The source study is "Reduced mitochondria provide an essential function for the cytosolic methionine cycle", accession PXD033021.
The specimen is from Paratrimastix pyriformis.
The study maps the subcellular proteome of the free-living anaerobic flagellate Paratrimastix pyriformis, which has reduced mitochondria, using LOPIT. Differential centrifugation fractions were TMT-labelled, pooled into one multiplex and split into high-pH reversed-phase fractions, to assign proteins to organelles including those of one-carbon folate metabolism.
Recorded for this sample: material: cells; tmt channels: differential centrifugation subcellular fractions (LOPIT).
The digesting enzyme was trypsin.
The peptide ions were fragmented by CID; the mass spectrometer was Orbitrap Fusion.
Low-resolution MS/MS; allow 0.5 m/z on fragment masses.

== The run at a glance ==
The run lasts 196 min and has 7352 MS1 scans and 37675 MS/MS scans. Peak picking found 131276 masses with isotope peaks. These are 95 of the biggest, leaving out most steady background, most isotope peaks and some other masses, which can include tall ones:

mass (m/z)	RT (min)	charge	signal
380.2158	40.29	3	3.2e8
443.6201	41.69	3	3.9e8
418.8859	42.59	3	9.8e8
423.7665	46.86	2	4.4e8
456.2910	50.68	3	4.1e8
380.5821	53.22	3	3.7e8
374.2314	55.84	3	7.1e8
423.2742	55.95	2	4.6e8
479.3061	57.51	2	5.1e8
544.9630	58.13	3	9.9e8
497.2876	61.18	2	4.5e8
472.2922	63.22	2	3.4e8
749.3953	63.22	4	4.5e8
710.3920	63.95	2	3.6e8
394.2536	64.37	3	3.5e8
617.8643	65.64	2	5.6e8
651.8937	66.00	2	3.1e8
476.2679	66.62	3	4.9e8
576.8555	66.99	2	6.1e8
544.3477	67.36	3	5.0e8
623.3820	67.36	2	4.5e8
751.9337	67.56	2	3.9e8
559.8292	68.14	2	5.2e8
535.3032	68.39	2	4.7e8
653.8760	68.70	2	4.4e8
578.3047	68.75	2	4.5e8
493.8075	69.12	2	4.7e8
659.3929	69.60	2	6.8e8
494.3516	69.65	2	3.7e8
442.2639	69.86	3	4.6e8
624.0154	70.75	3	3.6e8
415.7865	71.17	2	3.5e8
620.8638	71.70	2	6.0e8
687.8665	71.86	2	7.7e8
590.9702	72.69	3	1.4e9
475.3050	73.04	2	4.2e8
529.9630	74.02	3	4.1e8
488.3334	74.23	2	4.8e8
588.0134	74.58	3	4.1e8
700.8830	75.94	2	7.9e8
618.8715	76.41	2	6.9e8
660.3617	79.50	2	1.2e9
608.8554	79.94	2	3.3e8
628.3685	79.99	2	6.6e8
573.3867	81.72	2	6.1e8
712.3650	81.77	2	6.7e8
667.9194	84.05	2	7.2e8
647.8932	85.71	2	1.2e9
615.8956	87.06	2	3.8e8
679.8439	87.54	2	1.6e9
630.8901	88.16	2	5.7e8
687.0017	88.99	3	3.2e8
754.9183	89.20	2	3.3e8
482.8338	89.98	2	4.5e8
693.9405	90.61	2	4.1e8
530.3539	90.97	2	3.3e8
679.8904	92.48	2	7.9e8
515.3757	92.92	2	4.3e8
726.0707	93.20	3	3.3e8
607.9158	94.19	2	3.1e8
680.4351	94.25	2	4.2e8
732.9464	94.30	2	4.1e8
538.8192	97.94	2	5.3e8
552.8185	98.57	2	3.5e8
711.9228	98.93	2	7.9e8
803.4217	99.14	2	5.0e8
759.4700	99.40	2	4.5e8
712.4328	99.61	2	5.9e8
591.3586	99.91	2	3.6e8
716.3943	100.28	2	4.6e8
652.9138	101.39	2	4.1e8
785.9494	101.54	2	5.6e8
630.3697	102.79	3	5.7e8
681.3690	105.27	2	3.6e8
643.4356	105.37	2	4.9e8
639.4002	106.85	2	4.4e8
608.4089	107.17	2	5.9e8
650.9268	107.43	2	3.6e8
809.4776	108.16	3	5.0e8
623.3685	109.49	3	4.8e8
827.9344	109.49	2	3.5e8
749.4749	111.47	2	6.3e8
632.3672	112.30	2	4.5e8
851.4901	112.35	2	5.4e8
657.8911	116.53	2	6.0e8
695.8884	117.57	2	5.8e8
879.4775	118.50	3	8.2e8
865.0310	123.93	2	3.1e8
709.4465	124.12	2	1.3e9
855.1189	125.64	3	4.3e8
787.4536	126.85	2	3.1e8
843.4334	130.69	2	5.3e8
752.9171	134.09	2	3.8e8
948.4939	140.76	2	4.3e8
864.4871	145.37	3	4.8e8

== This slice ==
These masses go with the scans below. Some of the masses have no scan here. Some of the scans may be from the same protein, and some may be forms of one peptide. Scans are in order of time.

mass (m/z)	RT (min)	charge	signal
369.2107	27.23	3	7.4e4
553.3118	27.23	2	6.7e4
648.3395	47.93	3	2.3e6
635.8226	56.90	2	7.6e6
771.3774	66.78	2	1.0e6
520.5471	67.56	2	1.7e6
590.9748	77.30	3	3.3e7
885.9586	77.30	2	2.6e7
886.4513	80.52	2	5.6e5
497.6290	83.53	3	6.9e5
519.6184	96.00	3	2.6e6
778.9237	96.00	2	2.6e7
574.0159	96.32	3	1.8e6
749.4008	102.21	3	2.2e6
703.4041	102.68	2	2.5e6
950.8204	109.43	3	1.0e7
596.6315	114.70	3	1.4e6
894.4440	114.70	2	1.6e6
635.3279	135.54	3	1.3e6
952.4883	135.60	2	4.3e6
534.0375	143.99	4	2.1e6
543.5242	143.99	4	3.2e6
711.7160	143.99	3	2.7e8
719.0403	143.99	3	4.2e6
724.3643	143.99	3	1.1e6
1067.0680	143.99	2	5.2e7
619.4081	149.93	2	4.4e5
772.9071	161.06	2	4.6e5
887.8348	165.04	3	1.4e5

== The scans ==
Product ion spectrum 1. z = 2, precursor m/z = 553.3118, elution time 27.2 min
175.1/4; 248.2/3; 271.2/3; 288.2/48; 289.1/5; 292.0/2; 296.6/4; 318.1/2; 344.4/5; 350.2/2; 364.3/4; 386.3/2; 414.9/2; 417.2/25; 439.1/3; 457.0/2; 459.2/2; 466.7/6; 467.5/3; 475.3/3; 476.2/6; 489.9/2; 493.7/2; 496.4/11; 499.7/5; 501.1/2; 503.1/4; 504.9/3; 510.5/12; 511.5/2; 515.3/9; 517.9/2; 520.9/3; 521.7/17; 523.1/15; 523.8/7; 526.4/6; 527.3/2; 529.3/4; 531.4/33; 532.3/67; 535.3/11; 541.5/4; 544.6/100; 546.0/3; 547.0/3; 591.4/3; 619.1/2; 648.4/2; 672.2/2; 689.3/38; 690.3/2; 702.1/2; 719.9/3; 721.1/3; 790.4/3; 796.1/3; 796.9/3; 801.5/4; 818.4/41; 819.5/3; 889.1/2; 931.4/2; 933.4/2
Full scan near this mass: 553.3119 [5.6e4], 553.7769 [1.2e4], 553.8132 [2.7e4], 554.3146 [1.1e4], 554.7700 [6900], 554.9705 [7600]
Call: [TMT6plex]-RTSDEIR [85%]
Assignments: 544.6 p-H2O++; 532.3 y4+; 288.2 y2+; 818.4 b5+; 689.3 b4+; 417.2 y3+; 515.3 y4-NH3+; 175.1 y1+; 819.5 b5+ isotope; 271.2 y2-NH3+; 790.4 a5+; 672.2 b4-NH3+; 386.3 b1+; 690.3 b4+ isotope; 931.4 b6+

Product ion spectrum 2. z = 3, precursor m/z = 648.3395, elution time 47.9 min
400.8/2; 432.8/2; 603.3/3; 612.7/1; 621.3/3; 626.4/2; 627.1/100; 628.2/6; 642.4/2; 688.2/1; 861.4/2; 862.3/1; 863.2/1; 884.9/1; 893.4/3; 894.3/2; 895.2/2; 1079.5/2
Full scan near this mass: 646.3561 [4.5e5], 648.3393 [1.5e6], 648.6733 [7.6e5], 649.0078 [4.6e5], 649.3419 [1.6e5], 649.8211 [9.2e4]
Call: [TMT6plex]-SENQYVEAM[Oxidation]NK[TMT6plex]R [90%]
Assignments: 1079.5 b7+

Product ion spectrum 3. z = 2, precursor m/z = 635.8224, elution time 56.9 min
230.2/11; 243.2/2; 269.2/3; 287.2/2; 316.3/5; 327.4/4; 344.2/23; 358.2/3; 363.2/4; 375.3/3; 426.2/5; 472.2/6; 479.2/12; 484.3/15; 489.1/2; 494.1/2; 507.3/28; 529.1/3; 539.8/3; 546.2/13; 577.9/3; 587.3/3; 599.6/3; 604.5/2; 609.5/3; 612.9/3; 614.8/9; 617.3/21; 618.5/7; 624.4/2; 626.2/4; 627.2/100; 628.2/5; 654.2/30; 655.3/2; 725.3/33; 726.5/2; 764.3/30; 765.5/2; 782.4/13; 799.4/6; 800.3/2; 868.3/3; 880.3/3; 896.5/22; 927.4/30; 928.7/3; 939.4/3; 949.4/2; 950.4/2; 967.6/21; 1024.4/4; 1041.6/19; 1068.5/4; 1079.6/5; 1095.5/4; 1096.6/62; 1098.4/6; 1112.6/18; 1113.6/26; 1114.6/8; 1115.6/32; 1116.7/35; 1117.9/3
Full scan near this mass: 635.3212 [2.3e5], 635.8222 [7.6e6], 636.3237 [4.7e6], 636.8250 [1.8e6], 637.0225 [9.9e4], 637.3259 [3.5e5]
Call: [TMT6plex]-NYFAGNAER [99%]
Assignments: 627.2 p-H2O++; 1096.6 b8+; 725.3 b4+; 654.2 b3+; 764.3 y7+; 927.4 y8+; 507.3 b2+; 344.2 b1+; 896.5 b6+; 967.6 b7+; 617.3 y6+; 782.4 b5+; 546.2 y5+; 479.2 a2+; 472.2 y4-NH3+; 316.3 a1+; 1079.6 b8-NH3+; 1068.5 a8+; 529.1 y5-NH3+; 358.2 y3-NH3+; 375.3 y3+; 287.2 y2-NH3+; 950.4 b7-NH3+; 655.3 b3+ isotope; 726.5 b4+ isotope; 949.4 b7-H2O+

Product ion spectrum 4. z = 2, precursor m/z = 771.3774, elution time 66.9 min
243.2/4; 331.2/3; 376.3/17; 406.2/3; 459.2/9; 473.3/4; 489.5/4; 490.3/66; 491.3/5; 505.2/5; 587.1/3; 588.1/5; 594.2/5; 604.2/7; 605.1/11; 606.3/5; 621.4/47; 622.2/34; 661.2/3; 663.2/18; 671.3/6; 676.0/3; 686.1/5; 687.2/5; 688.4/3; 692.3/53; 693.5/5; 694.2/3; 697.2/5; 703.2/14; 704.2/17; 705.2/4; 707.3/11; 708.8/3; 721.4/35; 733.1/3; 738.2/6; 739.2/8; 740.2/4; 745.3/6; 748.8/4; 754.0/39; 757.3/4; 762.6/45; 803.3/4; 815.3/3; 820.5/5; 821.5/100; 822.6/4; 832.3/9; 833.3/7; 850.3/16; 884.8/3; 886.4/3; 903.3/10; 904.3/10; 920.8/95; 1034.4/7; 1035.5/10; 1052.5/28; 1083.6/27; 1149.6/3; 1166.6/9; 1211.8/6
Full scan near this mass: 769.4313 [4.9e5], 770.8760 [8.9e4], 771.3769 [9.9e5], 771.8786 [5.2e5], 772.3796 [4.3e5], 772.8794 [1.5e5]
Call: SENQYVEAMNK[TMT6plex] [99%]
Assignments: 821.5 y5+; 490.3 y2+; 692.3 y4+; 621.4 y3+; 762.6 p-H2O++; 721.4 b6+; 1052.5 b9+; 1083.6 y7+; 663.2 y9++; 704.2 b6-NH3+; 376.3 y1+; 850.3 b7+; 703.2 b6-H2O+; 1035.5 b9-NH3+; 903.3 b8-H2O+; 832.3 b7-H2O+; 1166.6 b10+; 459.2 b4+; 1034.4 b9-H2O+; 604.2 b5-H2O+; 693.5 y4+ isotope; 491.3 y2+ isotope; 473.3 y2-NH3+; 822.6 y5+ isotope; 705.2 b6-NH3+ isotope; 331.2 b3+

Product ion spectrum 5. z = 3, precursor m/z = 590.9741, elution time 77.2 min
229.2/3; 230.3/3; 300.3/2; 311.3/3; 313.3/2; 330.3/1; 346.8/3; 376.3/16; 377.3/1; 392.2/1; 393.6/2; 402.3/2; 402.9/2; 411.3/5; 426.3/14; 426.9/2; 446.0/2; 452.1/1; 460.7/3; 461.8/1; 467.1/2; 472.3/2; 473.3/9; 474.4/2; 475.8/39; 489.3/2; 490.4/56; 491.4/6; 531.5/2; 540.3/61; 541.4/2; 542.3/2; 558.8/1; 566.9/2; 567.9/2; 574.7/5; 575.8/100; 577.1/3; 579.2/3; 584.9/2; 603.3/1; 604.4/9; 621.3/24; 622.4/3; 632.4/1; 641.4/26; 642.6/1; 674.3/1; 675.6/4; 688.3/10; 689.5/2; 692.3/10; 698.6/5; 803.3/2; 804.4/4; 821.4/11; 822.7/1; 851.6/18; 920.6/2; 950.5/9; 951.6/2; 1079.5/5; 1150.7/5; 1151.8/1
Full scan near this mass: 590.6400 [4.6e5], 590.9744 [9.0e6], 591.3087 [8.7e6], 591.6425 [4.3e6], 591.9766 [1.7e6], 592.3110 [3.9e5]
Against scan 4, the neutral mass is about 229.16 Da heavier. The peaks in common include scan 4's y1+, y2+, y3+, y4+ and y5+. Moved by the same mass: scan 4's b4+ to 688.3, b6+ to 950.5, b7+ to 1079.5.
Call: [TMT6plex]-SENQYVEAMNK[TMT6plex] [99%]
Assignments: 575.8 b8++; 540.3 b7++; 490.4 y2+; 475.8 b6++; 641.4 b9++; 621.3 y3+; 851.6 b5+; 376.3 y1+; 426.3 b5++; 821.4 y5+; 688.3 b4+; 692.3 y4+; 473.3 y2-NH3+; 604.4 y3-NH3+; 950.5 b6+; 491.4 y2+ isotope; 1150.7 b8+; 1079.5 b7+; 698.6 b10++; 411.3 y5++; 804.4 y5-NH3+; 622.4 y3+ isotope; 346.8 y4++; 311.3 y3++; 460.7 y6++; 402.3 y5-H2O++; 531.5 b7-H2O++; 951.6 b6+ isotope; 920.6 y6+; 474.4 y2-NH3+ isotope; 377.3 y1+ isotope; 1151.8 b8+ isotope

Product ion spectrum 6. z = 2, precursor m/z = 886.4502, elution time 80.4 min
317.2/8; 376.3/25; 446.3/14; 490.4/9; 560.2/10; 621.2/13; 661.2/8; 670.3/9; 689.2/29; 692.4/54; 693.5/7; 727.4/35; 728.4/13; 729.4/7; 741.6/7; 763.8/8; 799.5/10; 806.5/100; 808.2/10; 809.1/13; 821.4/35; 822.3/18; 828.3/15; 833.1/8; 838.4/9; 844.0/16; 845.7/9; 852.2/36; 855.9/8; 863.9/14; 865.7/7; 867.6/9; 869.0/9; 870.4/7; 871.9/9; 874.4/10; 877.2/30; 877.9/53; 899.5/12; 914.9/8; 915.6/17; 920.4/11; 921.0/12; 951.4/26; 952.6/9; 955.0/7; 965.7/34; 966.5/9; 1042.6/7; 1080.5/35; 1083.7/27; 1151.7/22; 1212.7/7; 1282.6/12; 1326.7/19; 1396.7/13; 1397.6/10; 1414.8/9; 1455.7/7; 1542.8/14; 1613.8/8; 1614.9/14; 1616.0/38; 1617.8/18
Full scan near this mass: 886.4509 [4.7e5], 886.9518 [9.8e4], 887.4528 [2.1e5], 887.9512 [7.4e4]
Relative to scan 5, the neutral mass is about 0.99 Da heavier. Shared peaks include scan 5's y1+, y2+, y3+, y4+, y5+ and y6+.
Call: [TMT6plex]-SENQ[Deamidated]YVEAMNK[TMT6plex] [98%]
Assignments: 692.4 y4+; 852.2 b5+; 1080.5 b7+; 821.4 y5+; 877.2 p-H2O++; 689.2 b4+; 1083.7 y7+; 951.4 b6+; 376.3 y1+; 1151.7 b8+; 1326.7 y9+; 822.3 y5+ isotope; 446.3 b2+; 621.2 y3+; 1396.7 b10+; 1282.6 b9+; 920.4 y6+; 560.2 b3+; 1397.6 b10+ isotope; 490.4 y2+; 952.6 b6+ isotope; 317.2 b1+; 661.2 a4+; 693.5 y4+ isotope; 1212.7 y8+; 1455.7 y10+

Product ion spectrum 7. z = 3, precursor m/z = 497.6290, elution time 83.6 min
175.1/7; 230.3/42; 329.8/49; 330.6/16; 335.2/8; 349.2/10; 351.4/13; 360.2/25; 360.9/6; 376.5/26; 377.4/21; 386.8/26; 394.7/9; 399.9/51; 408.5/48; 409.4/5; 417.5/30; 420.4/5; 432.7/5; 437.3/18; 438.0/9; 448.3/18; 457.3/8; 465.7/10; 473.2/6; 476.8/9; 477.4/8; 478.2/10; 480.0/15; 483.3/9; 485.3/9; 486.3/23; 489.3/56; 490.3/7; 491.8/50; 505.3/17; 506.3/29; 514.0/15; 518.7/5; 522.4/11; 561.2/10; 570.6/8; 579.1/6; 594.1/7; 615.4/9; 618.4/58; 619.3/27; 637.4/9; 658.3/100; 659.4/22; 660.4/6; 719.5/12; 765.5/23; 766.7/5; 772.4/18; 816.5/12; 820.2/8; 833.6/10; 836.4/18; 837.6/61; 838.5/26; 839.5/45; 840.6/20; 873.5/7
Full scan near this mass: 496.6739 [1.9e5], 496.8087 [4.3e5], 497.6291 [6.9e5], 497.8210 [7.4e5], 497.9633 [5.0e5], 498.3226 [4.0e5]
Call: K[TMT6plex]FITNPLLC[Carbamidomethyl]R [95%]
Assignments: 658.3 y5+; 618.4 b3+; 491.8 p-H2O+++; 329.8 y5++; 408.5 b5-H2O++; 417.5 b5++; 619.3 b3+ isotope; 386.8 y6++; 360.2 b4++; 659.4 y5+ isotope; 437.3 y7++; 772.4 y6+; 448.3 y3+; 505.3 b2+; 719.5 b4+; 522.4 b7++; 833.6 b5+; 561.2 y4+; 465.7 b6++; 335.2 y2+; 477.4 a2+; 873.5 y7+; 175.1 y1+; 579.1 b8++

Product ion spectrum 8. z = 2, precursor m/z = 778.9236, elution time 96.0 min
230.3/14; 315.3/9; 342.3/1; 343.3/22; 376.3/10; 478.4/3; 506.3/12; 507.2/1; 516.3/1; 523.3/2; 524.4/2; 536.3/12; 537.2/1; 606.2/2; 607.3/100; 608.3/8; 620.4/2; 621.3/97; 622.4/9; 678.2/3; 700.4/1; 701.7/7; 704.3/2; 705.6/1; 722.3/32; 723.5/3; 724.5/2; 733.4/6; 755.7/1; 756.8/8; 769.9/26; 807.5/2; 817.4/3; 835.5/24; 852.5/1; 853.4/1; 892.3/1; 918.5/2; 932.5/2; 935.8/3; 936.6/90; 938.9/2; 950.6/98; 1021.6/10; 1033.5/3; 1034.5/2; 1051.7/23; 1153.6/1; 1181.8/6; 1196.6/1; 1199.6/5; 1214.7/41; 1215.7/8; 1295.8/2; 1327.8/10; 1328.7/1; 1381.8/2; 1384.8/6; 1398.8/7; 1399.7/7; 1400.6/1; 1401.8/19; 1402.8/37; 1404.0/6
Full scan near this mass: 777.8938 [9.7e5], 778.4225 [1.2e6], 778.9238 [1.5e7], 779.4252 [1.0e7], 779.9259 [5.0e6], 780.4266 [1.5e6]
Call: [TMT6plex]-IYDTLDAC[Carbamidomethyl]K[TMT6plex] [99%]
Assignments: 607.3 y3+; 950.6 b6+; 621.3 b3+; 936.6 y6+; 1214.7 y8+; 722.3 y4+; 769.9 p-H2O++; 835.5 y5+ or b5+; 1051.7 y7+; 343.3 b1+; 536.3 y2+; 506.3 b2+; 1021.6 b7+; 376.3 y1+; 315.3 a1+; 622.4 b3+ isotope; 608.3 y3+ isotope; 1215.7 y8+ isotope; 1181.8 b8+; 1033.5 y7-H2O+; 723.5 y4+ isotope; 478.4 a2+; 918.5 y6-H2O+; 507.2 b2+ isotope; 537.2 y2+ isotope

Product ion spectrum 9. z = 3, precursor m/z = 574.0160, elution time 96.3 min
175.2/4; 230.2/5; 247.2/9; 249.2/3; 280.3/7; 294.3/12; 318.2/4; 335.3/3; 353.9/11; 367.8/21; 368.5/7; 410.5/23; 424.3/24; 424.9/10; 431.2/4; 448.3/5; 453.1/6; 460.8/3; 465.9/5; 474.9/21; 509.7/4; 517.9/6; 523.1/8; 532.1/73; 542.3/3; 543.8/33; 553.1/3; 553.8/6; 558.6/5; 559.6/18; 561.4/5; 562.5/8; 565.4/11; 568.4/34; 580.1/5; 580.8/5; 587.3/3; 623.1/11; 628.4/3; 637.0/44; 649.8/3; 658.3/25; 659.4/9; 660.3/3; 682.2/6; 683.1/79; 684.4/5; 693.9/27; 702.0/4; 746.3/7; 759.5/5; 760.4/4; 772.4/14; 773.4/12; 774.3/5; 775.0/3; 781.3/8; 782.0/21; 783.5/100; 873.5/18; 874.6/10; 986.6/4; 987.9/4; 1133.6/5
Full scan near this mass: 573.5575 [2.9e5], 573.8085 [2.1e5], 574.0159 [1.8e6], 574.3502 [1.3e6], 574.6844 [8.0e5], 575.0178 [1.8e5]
Against scan 7, the neutral mass is about 229.16 Da heavier. Shared peaks include that scan's y1+, y2+, y3+, y4+, y5+, y6+ and y7+. Shifted by that mass, divided by the ion's charge: that scan's b4++ to 474.9, b5++ to 532.1, b7++ to 637.0, b8++ to 693.9.
Call: [TMT6plex]-K[TMT6plex]FITNPLLC[Carbamidomethyl]R [99%]
Assignments: 532.1 b5++; 637.0 b7++; 568.4 p-H2O+++; 693.9 b8++; 658.3 y5+; 424.3 b3++; 367.8 b2++; 474.9 b4++; 559.6 a1+; 873.5 y7+; 772.4 y6+; 294.3 b1++; 874.6 y7+ isotope; 659.4 y5+ isotope; 448.3 y3+; 1133.6 y9+; 561.4 y4+; 318.2 y2-NH3+; 986.6 y8+; 175.2 y1+; 431.2 y3-NH3+; 335.3 y2+; 587.3 b1+

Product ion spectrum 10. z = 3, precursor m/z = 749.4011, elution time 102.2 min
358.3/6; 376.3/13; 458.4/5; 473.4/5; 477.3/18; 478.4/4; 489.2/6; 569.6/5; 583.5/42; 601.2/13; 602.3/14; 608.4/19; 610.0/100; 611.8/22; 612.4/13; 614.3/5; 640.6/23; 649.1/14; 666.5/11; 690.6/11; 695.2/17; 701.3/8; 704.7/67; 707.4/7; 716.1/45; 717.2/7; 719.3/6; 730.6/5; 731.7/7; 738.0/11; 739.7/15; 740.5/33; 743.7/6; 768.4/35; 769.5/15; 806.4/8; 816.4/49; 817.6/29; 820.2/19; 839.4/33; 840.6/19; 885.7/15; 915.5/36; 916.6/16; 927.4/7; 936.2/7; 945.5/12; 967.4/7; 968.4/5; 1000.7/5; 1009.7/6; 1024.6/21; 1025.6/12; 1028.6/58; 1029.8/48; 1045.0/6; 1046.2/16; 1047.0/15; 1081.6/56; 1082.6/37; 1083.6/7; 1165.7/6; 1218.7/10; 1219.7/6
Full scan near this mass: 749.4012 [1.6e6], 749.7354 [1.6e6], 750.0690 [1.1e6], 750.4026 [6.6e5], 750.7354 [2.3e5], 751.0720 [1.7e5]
Call: [TMT6plex]-QMIVDVIHGGQAC[Carbamidomethyl]MTK[TMT6plex] [99%]
Assignments: 610.0 y9++; 704.7 b11++; 1028.6 b7+; 1081.6 y8+; 816.4 b5+; 716.1 y11++; 583.5 b8++; 1082.6 y8+ isotope; 915.5 b6+; 768.4 y4+; 839.4 y5+; 640.6 b10++; 611.8 b9++; 1024.6 y7+; 820.2 b13++; 840.6 y5+ isotope; 608.4 y3+; 477.3 y2+; 916.6 b6+ isotope; 885.7 b14++; 769.5 y4+ isotope; 602.3 b3+; 376.3 y1+; 1025.6 y7+ isotope; 945.5 y15++; 666.5 y10++; 1218.7 y9+; 701.3 b4+; 967.4 y6+; 1219.7 y9+ isotope; 489.2 b2+; 1165.7 b8+; 1000.7 a7+; 968.4 y6+ isotope; 478.4 y2+ isotope

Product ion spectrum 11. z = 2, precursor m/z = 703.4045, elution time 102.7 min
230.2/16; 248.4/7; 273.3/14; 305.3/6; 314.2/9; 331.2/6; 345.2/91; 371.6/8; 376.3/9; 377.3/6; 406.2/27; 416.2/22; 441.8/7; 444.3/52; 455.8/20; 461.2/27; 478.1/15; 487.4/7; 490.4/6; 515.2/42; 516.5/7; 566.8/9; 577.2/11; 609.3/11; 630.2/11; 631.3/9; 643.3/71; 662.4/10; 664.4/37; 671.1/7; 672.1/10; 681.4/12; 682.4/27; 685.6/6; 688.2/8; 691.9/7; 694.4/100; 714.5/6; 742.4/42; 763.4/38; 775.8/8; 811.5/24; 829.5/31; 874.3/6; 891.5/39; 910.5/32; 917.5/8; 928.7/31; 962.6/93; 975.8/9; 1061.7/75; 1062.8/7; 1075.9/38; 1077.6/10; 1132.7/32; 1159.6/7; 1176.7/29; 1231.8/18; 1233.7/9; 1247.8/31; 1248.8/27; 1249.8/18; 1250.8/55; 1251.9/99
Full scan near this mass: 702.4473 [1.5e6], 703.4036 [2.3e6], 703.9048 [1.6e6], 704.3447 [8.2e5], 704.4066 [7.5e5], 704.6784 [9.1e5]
Call: [TMT6plex]-DVAQVSVFGVR [99%]
Assignments: 694.4 p-H2O++; 962.6 y9+; 345.2 b1+; 1061.7 y10+; 643.3 b4+; 444.3 b2+; 515.2 b3+; 742.4 b5+; 891.5 y8+; 763.4 y7+; 664.4 y6+; 910.5 b7-H2O+; 1132.7 b9+; 829.5 b6+; 928.7 b7+; 461.2 y4-NH3+; 811.5 b6-H2O+; 416.2 a2+; 1231.8 b10+; 478.1 y4+; 577.2 y5+; 314.2 y3-NH3+; 487.4 a3+; 1062.8 y10+ isotope; 331.2 y3+; 714.5 a5+; 874.3 y8-NH3+

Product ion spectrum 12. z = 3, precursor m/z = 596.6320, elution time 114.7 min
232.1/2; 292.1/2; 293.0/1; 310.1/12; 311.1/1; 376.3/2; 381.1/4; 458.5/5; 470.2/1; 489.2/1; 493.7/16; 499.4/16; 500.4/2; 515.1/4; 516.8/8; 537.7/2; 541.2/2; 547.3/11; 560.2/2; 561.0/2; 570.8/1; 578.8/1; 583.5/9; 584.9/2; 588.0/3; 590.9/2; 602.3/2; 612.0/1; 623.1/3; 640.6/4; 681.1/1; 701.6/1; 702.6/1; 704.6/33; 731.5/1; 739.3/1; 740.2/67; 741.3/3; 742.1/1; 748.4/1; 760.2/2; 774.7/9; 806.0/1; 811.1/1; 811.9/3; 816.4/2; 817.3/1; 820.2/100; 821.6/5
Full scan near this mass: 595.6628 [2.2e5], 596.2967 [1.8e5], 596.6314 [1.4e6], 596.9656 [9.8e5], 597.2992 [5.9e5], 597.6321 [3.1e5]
Relative to scan 10, this peptide measures about 458.31 Da lighter. Shared peaks include that scan's b8++, b10++, b11++ and b13++. Moved by the same mass: scan 10's y4+ to 310.1 (y2+ here), y5+ to 381.1 (y3+ here), y8+ to 623.1 (y6+ here).
Call: [TMT6plex]-QMIVDVIHGGQAC[Carbamidomethyl]M [99%]
Assignments: 820.2 b13++; 740.2 b12++; 704.6 b11++; 310.1 y2+; 583.5 b8++; 640.6 b10++; 515.1 b7++; 381.1 y3+; 623.1 y6+

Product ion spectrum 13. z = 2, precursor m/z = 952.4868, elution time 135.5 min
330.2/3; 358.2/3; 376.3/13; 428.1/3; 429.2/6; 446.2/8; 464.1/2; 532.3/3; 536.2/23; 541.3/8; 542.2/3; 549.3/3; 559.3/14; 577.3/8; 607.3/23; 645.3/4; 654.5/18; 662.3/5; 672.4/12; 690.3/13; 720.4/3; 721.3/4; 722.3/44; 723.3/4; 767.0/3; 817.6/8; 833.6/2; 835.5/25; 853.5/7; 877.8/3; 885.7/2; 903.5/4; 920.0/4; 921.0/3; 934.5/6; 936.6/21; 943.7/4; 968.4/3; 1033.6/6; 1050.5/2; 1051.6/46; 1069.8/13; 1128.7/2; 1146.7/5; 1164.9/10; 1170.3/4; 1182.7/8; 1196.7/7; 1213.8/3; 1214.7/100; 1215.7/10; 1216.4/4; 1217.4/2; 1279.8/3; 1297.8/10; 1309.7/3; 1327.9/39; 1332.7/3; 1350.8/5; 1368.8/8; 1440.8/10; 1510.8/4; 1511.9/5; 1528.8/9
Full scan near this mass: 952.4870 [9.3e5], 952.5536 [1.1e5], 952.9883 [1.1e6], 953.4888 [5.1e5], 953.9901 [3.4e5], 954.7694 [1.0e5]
Against scan 8, the neutral mass is about 347.13 Da heavier. The peaks in common include scan 8's y1+, y2+, y3+, y4+, y6+, y7+ and y8+. Shifted by that mass: that scan's b1+ to 690.3 (b7+ here), b2+ to 853.5 (b8+ here), b3+ to 968.4 (b9+ here), b6+ to 1297.8 (b12+ here), b7+ to 1368.8 (b13+ here).
Call: STGFALIYDTLDAC[Carbamidomethyl]K[TMT6plex] [99%]
Assignments: 1214.7 y8+; 1051.6 y7+; 722.3 y4+; 1327.9 y9+; 835.5 y5+; 607.3 y3+; 536.2 y2+; 936.6 y6+; 559.3 b6-H2O+; 376.3 y1+; 1069.8 b10+; 690.3 b7+; 672.4 b7-H2O+; 1440.8 y10+; 1215.7 y8+ isotope; 1297.8 b12+; 1528.8 b14+; 1368.8 b13+; 817.6 y5-H2O+; 1182.7 b11+; 446.2 b5-H2O+; 577.3 b6+; 853.5 b8+; 1196.7 y8-H2O+; 1033.6 y7-H2O+; 1511.9 y11+; 1350.8 b13-H2O+; 943.7 p-H2O++; 723.3 y4+ isotope; 1510.8 b14-H2O+; 549.3 a6+; 1309.7 y9-H2O+; 968.4 b9+; 1279.8 b12-H2O+; 464.1 b5+

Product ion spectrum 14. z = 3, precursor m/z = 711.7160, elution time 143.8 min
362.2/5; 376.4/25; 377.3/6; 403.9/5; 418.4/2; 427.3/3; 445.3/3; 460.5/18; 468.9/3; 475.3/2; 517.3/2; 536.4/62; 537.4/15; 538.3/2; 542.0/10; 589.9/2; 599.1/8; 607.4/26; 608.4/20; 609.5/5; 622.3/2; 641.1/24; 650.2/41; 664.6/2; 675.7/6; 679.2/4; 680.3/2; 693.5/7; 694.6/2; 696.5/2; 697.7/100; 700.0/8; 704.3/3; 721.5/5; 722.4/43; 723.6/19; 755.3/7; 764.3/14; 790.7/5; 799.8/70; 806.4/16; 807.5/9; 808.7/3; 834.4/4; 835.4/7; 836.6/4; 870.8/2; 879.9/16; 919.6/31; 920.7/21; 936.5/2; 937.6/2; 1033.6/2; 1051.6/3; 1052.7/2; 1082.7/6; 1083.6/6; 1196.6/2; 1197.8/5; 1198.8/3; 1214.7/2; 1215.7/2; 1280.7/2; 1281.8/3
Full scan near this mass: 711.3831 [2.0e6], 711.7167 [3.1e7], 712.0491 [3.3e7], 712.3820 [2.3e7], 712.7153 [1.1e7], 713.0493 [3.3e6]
Compared with scan 13, the neutral mass is about 229.17 Da heavier. Shared peaks include that scan's y1+, y2+, y3+, y4+, y5+, y6+, y7+ and y8+. Moved by the same mass: scan 13's b5+ to 693.5, b6+ to 806.4, b7+ to 919.6, b8+ to 1082.7, b9+ to 1197.8.
Call: [TMT6plex]-STGFALIYDTLDAC[Carbamidomethyl]K[TMT6plex] [99%]
Assignments: 697.7 b11-H2O++; 799.8 b13++; 536.4 y2+; 722.4 y4+; 650.2 b10++; 919.6 b7+; 607.4 y3+; 376.4 y1+; 641.1 b10-H2O++; 920.7 b7+ isotope; 723.6 y4+ isotope; 460.5 b7++; 806.4 b6+; 879.9 b14++; 537.4 y2+ isotope; 764.3 b12++; 542.0 b8++; 807.5 b6+ isotope; 693.5 b5+; 835.4 y5+; 1082.7 b8+; 377.3 y1+ isotope; 1197.8 b9+; 836.6 y5+ isotope; 1198.8 b9+ isotope; 1051.6 y7+; 468.9 y6++; 936.5 y6+; 1196.6 y8-H2O+; 1280.7 b10-H2O+; 664.6 y9++; 475.3 b3+; 1052.7 y7+ isotope; 694.6 b5+ isotope; 1214.7 y8+; 1215.7 y8+ isotope

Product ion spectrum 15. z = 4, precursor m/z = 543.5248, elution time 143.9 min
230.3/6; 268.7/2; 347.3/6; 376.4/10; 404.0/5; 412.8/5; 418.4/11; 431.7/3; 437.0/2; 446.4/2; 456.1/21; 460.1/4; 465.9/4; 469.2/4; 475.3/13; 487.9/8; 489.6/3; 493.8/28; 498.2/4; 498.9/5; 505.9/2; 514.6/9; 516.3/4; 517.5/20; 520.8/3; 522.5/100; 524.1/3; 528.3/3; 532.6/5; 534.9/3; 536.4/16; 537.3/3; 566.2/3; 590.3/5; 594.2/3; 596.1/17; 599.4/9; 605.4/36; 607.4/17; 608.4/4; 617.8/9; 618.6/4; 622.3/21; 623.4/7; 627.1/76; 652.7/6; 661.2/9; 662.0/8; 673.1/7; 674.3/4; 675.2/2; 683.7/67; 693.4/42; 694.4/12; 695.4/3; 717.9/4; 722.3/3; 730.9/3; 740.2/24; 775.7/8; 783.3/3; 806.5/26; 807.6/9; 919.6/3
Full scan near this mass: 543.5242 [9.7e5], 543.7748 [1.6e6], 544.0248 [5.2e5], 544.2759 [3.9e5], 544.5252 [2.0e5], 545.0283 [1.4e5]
Against scan 14, the neutral mass is about 37.94 Da heavier. The peaks in common include that scan's b3+, b5+, b6+, y1+, y2+ and y3+. Shifted by that mass, divided by the ion's charge: scan 14's y9++ to 683.7.
Call: [TMT6plex]-STGFALIYDTLDAC[Carbamidomethyl]K[TMT6plex] plus a calcium ion in place of two protons (+37.947 Da), site not determined [90%]
Assignments: 627.1 y8++; 683.7 y9++; 693.4 b5+; 806.5 b6+; 740.2 y10++; 622.3 b4+; 607.4 y3+; 536.4 y2+; 475.3 b3+; 694.4 b5+ isotope; 418.4 y5++ or b2+; 376.4 y1+; 807.6 b6+ isotope; 775.7 y11++; 623.4 b4+ isotope; 608.4 y3+ isotope; 537.3 y2+ isotope; 268.7 y2++

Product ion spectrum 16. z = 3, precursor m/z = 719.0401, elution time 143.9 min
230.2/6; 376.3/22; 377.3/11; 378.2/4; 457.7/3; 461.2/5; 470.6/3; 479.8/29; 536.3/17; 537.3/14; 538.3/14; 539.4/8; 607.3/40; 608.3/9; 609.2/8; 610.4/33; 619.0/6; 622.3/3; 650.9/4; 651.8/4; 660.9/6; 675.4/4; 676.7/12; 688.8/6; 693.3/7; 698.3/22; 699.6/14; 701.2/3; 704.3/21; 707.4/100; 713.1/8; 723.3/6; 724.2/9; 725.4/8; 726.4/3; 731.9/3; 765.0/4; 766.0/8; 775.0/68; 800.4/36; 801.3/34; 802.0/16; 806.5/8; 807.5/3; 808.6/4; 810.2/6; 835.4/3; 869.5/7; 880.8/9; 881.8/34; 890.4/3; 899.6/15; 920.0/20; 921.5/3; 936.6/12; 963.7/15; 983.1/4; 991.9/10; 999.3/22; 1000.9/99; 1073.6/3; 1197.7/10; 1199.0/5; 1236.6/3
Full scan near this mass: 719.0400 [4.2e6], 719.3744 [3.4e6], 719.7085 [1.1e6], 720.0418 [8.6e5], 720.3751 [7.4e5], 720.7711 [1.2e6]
Relative to scan 14, the neutral mass is about 21.97 Da heavier. Recurring here: scan 14's b5+, b6+, b9+, y1+, y2+ and y3+. Moved by the same mass, divided by the ion's charge: that scan's b12++ to 775.0, y6++ to 479.8, y7+ to 1073.6, y8+ to 1236.6.
Call: [TMT6plex]-STGFALIYDTLDAC[Carbamidomethyl]K[TMT6plex] + a sodium ion in place of a proton (+21.982 Da) (site open) [90%]
Assignments: 775.0 b12++; 607.3 y3+; 881.8 b14-H2O++; 479.8 y6++; 376.3 y1+; 920.0 y14++; 536.3 y2+; 1197.7 b9+; 608.3 y3+ isotope; 806.5 b6+; 766.0 b12-H2O++; 713.1 p-H2O+++; 869.5 y13++; 693.3 b5+; 619.0 y8++; 807.5 b6+ isotope; 1236.6 y8+; 890.4 b14++; 622.3 b4+; 731.9 y10++; 1073.6 y7+

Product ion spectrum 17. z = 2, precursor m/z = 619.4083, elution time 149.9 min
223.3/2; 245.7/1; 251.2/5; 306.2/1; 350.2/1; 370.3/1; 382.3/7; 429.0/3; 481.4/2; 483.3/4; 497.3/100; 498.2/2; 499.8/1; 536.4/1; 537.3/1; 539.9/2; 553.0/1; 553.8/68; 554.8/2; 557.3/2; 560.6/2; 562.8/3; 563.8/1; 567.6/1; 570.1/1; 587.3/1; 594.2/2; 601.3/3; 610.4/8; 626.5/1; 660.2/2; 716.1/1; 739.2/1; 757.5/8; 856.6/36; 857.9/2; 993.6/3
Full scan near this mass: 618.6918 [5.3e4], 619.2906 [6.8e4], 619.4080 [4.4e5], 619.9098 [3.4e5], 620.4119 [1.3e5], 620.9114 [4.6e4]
Call: [TMT6plex]-TLLSIVHIL [99%]
Assignments: 497.3 b7++; 553.8 b8++; 856.6 b6+; 757.5 b5+; 610.4 p-H2O++; 382.3 y3+; 993.6 b7+; 481.4 y4+

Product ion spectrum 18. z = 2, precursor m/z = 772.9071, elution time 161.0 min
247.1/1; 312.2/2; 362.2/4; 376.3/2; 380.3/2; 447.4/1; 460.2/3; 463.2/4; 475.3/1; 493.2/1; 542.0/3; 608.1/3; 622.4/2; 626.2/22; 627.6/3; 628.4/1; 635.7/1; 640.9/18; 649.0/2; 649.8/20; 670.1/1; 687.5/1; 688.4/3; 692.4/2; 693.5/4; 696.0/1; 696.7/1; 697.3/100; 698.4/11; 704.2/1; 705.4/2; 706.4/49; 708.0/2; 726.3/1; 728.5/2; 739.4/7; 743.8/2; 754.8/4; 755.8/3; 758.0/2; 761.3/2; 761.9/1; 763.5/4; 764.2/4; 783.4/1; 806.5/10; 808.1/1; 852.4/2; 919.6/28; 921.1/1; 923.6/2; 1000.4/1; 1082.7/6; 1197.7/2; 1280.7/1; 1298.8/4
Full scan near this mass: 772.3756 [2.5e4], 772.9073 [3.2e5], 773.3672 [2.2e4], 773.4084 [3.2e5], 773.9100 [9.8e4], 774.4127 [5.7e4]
Relative to scan 14, the neutral mass is about 588.33 Da lighter. Recurring here: that scan's b5+, b6+, b7+, b8+ and b9+. Shifted by that mass: scan 14's y7+ to 463.2 (y4+ here), y8+ to 626.2 (y5+ here).
Call: [TMT6plex]-STGFALIYDTLD [99%]
Assignments: 919.6 b7+; 626.2 y5+; 806.5 b6+; 739.4 y6+; 1082.7 b8+; 764.2 p-H2O++; 1298.8 b10+; 693.5 b5+; 463.2 y4+; 622.4 b4+; 1197.7 b9+

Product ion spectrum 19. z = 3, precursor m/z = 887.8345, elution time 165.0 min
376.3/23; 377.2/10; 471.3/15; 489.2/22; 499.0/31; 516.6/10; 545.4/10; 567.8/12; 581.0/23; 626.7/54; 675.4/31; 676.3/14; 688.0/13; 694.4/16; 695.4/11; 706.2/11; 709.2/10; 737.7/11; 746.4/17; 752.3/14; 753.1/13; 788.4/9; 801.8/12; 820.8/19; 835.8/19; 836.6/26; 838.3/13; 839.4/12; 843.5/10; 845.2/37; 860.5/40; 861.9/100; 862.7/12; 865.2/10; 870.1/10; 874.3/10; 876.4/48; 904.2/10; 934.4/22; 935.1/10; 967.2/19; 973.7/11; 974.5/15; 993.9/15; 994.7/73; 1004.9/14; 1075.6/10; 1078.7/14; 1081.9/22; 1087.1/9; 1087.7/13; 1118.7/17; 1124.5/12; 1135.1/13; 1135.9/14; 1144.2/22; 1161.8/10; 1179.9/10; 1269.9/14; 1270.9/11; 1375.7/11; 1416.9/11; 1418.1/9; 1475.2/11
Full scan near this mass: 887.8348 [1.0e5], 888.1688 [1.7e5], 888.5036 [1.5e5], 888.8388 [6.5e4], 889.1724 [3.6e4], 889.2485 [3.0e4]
Call: [TMT6plex]-GALPDSLISSVFGNTINAGELK[TMT6plex] [90%]
Assignments: 626.7 b11-H2O++; 860.5 y6+; 845.2 b15++; 675.4 y4+; 499.0 b8++; 376.3 y1+; 489.2 y2+; 746.4 y5+; 471.3 b3+; 676.3 y4+ isotope; 688.0 y11-H2O++; 973.7 y7+; 1375.7 y11-NH3+; 737.7 b13++ or y12-H2O++; 843.5 y6-NH3+; 709.2 b12++; 1087.1 b20++ or y19-H2O++

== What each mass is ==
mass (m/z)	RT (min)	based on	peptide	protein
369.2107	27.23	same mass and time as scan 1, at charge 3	[TMT6plex]-RTSDEIR	PUB domain-containing protein (A0ABQ8UED5)
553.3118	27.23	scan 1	[TMT6plex]-RTSDEIR	PUB domain-containing protein (A0ABQ8UED5)
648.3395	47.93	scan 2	[TMT6plex]-SENQYVEAM[Oxidation]NK[TMT6plex]R	PUB domain-containing protein (A0ABQ8UED5)
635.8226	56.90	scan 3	[TMT6plex]-NYFAGNAER	PUB domain-containing protein (A0ABQ8UED5)
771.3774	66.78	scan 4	SENQYVEAMNK[TMT6plex]	PUB domain-containing protein (A0ABQ8UED5)
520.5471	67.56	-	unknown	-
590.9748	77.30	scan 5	[TMT6plex]-SENQYVEAMNK[TMT6plex]	PUB domain-containing protein (A0ABQ8UED5)
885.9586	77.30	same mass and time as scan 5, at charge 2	[TMT6plex]-SENQYVEAMNK[TMT6plex]	PUB domain-containing protein (A0ABQ8UED5)
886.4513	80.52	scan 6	[TMT6plex]-SENQ[Deamidated]YVEAMNK[TMT6plex]	PUB domain-containing protein (A0ABQ8UED5)
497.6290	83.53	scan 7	K[TMT6plex]FITNPLLC[Carbamidomethyl]R	40S ribosomal protein S24 (A0ABQ8UAR0)
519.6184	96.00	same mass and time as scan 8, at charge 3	[TMT6plex]-IYDTLDAC[Carbamidomethyl]K[TMT6plex]	40S ribosomal protein S24 (A0ABQ8UAR0)
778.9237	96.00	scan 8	[TMT6plex]-IYDTLDAC[Carbamidomethyl]K[TMT6plex]	40S ribosomal protein S24 (A0ABQ8UAR0)
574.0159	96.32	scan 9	[TMT6plex]-K[TMT6plex]FITNPLLC[Carbamidomethyl]R	40S ribosomal protein S24 (A0ABQ8UAR0)
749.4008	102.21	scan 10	[TMT6plex]-QMIVDVIHGGQAC[Carbamidomethyl]MTK[TMT6plex]	40S ribosomal protein S24 (A0ABQ8UAR0)
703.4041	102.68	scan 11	[TMT6plex]-DVAQVSVFGVR	40S ribosomal protein S24 (A0ABQ8UAR0)
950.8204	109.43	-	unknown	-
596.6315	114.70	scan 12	[TMT6plex]-QMIVDVIHGGQAC[Carbamidomethyl]M	40S ribosomal protein S24 (A0ABQ8UAR0)
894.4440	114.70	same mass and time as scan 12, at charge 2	[TMT6plex]-QMIVDVIHGGQAC[Carbamidomethyl]M	40S ribosomal protein S24 (A0ABQ8UAR0)
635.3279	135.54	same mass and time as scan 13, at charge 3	STGFALIYDTLDAC[Carbamidomethyl]K[TMT6plex]	40S ribosomal protein S24 (A0ABQ8UAR0)
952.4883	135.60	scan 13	STGFALIYDTLDAC[Carbamidomethyl]K[TMT6plex]	40S ribosomal protein S24 (A0ABQ8UAR0)
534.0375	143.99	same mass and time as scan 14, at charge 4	[TMT6plex]-STGFALIYDTLDAC[Carbamidomethyl]K[TMT6plex]	40S ribosomal protein S24 (A0ABQ8UAR0)
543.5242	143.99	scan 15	[TMT6plex]-STGFALIYDTLDAC[Carbamidomethyl]K[TMT6plex] + a calcium ion in place of two protons (+37.947 Da) (site open)	40S ribosomal protein S24 (A0ABQ8UAR0)
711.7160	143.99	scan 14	[TMT6plex]-STGFALIYDTLDAC[Carbamidomethyl]K[TMT6plex]	40S ribosomal protein S24 (A0ABQ8UAR0)
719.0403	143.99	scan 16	[TMT6plex]-STGFALIYDTLDAC[Carbamidomethyl]K[TMT6plex] with a sodium ion in place of a proton (+21.982 Da) (unlocalised)	40S ribosomal protein S24 (A0ABQ8UAR0)
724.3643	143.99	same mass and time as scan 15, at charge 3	[TMT6plex]-STGFALIYDTLDAC[Carbamidomethyl]K[TMT6plex] and a calcium ion in place of two protons (+37.947 Da), position not fixed by the fragments	40S ribosomal protein S24 (A0ABQ8UAR0)
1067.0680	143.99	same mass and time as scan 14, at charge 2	[TMT6plex]-STGFALIYDTLDAC[Carbamidomethyl]K[TMT6plex]	40S ribosomal protein S24 (A0ABQ8UAR0)
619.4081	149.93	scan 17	[TMT6plex]-TLLSIVHIL	PUB domain-containing protein (A0ABQ8UED5)
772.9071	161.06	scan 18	[TMT6plex]-STGFALIYDTLD	40S ribosomal protein S24 (A0ABQ8UAR0)
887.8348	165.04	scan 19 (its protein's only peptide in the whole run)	[TMT6plex]-GALPDSLISSVFGNTINAGELK[TMT6plex]	Uncharacterized protein (A0ABQ8UBM4) (rests on one peptide)

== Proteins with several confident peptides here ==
- Scans 1, 2, 3, 4, 5, 6 and 17: 5 peptides of PUB domain-containing protein (PAPYR_6778, A0ABQ8UED5). These scans cover residues 12-23, 98-115 and 170-176 of its 296 residues.
- Scans 7, 8, 9, 10, 11, 12, 13, 14, 15, 16 and 18: 7 peptides of 40S ribosomal protein S24 (PAPYR_10156, A0ABQ8UAR0). These scans cover residues 34-43, 45-60, 75-85 and 93-107 of its 162 residues.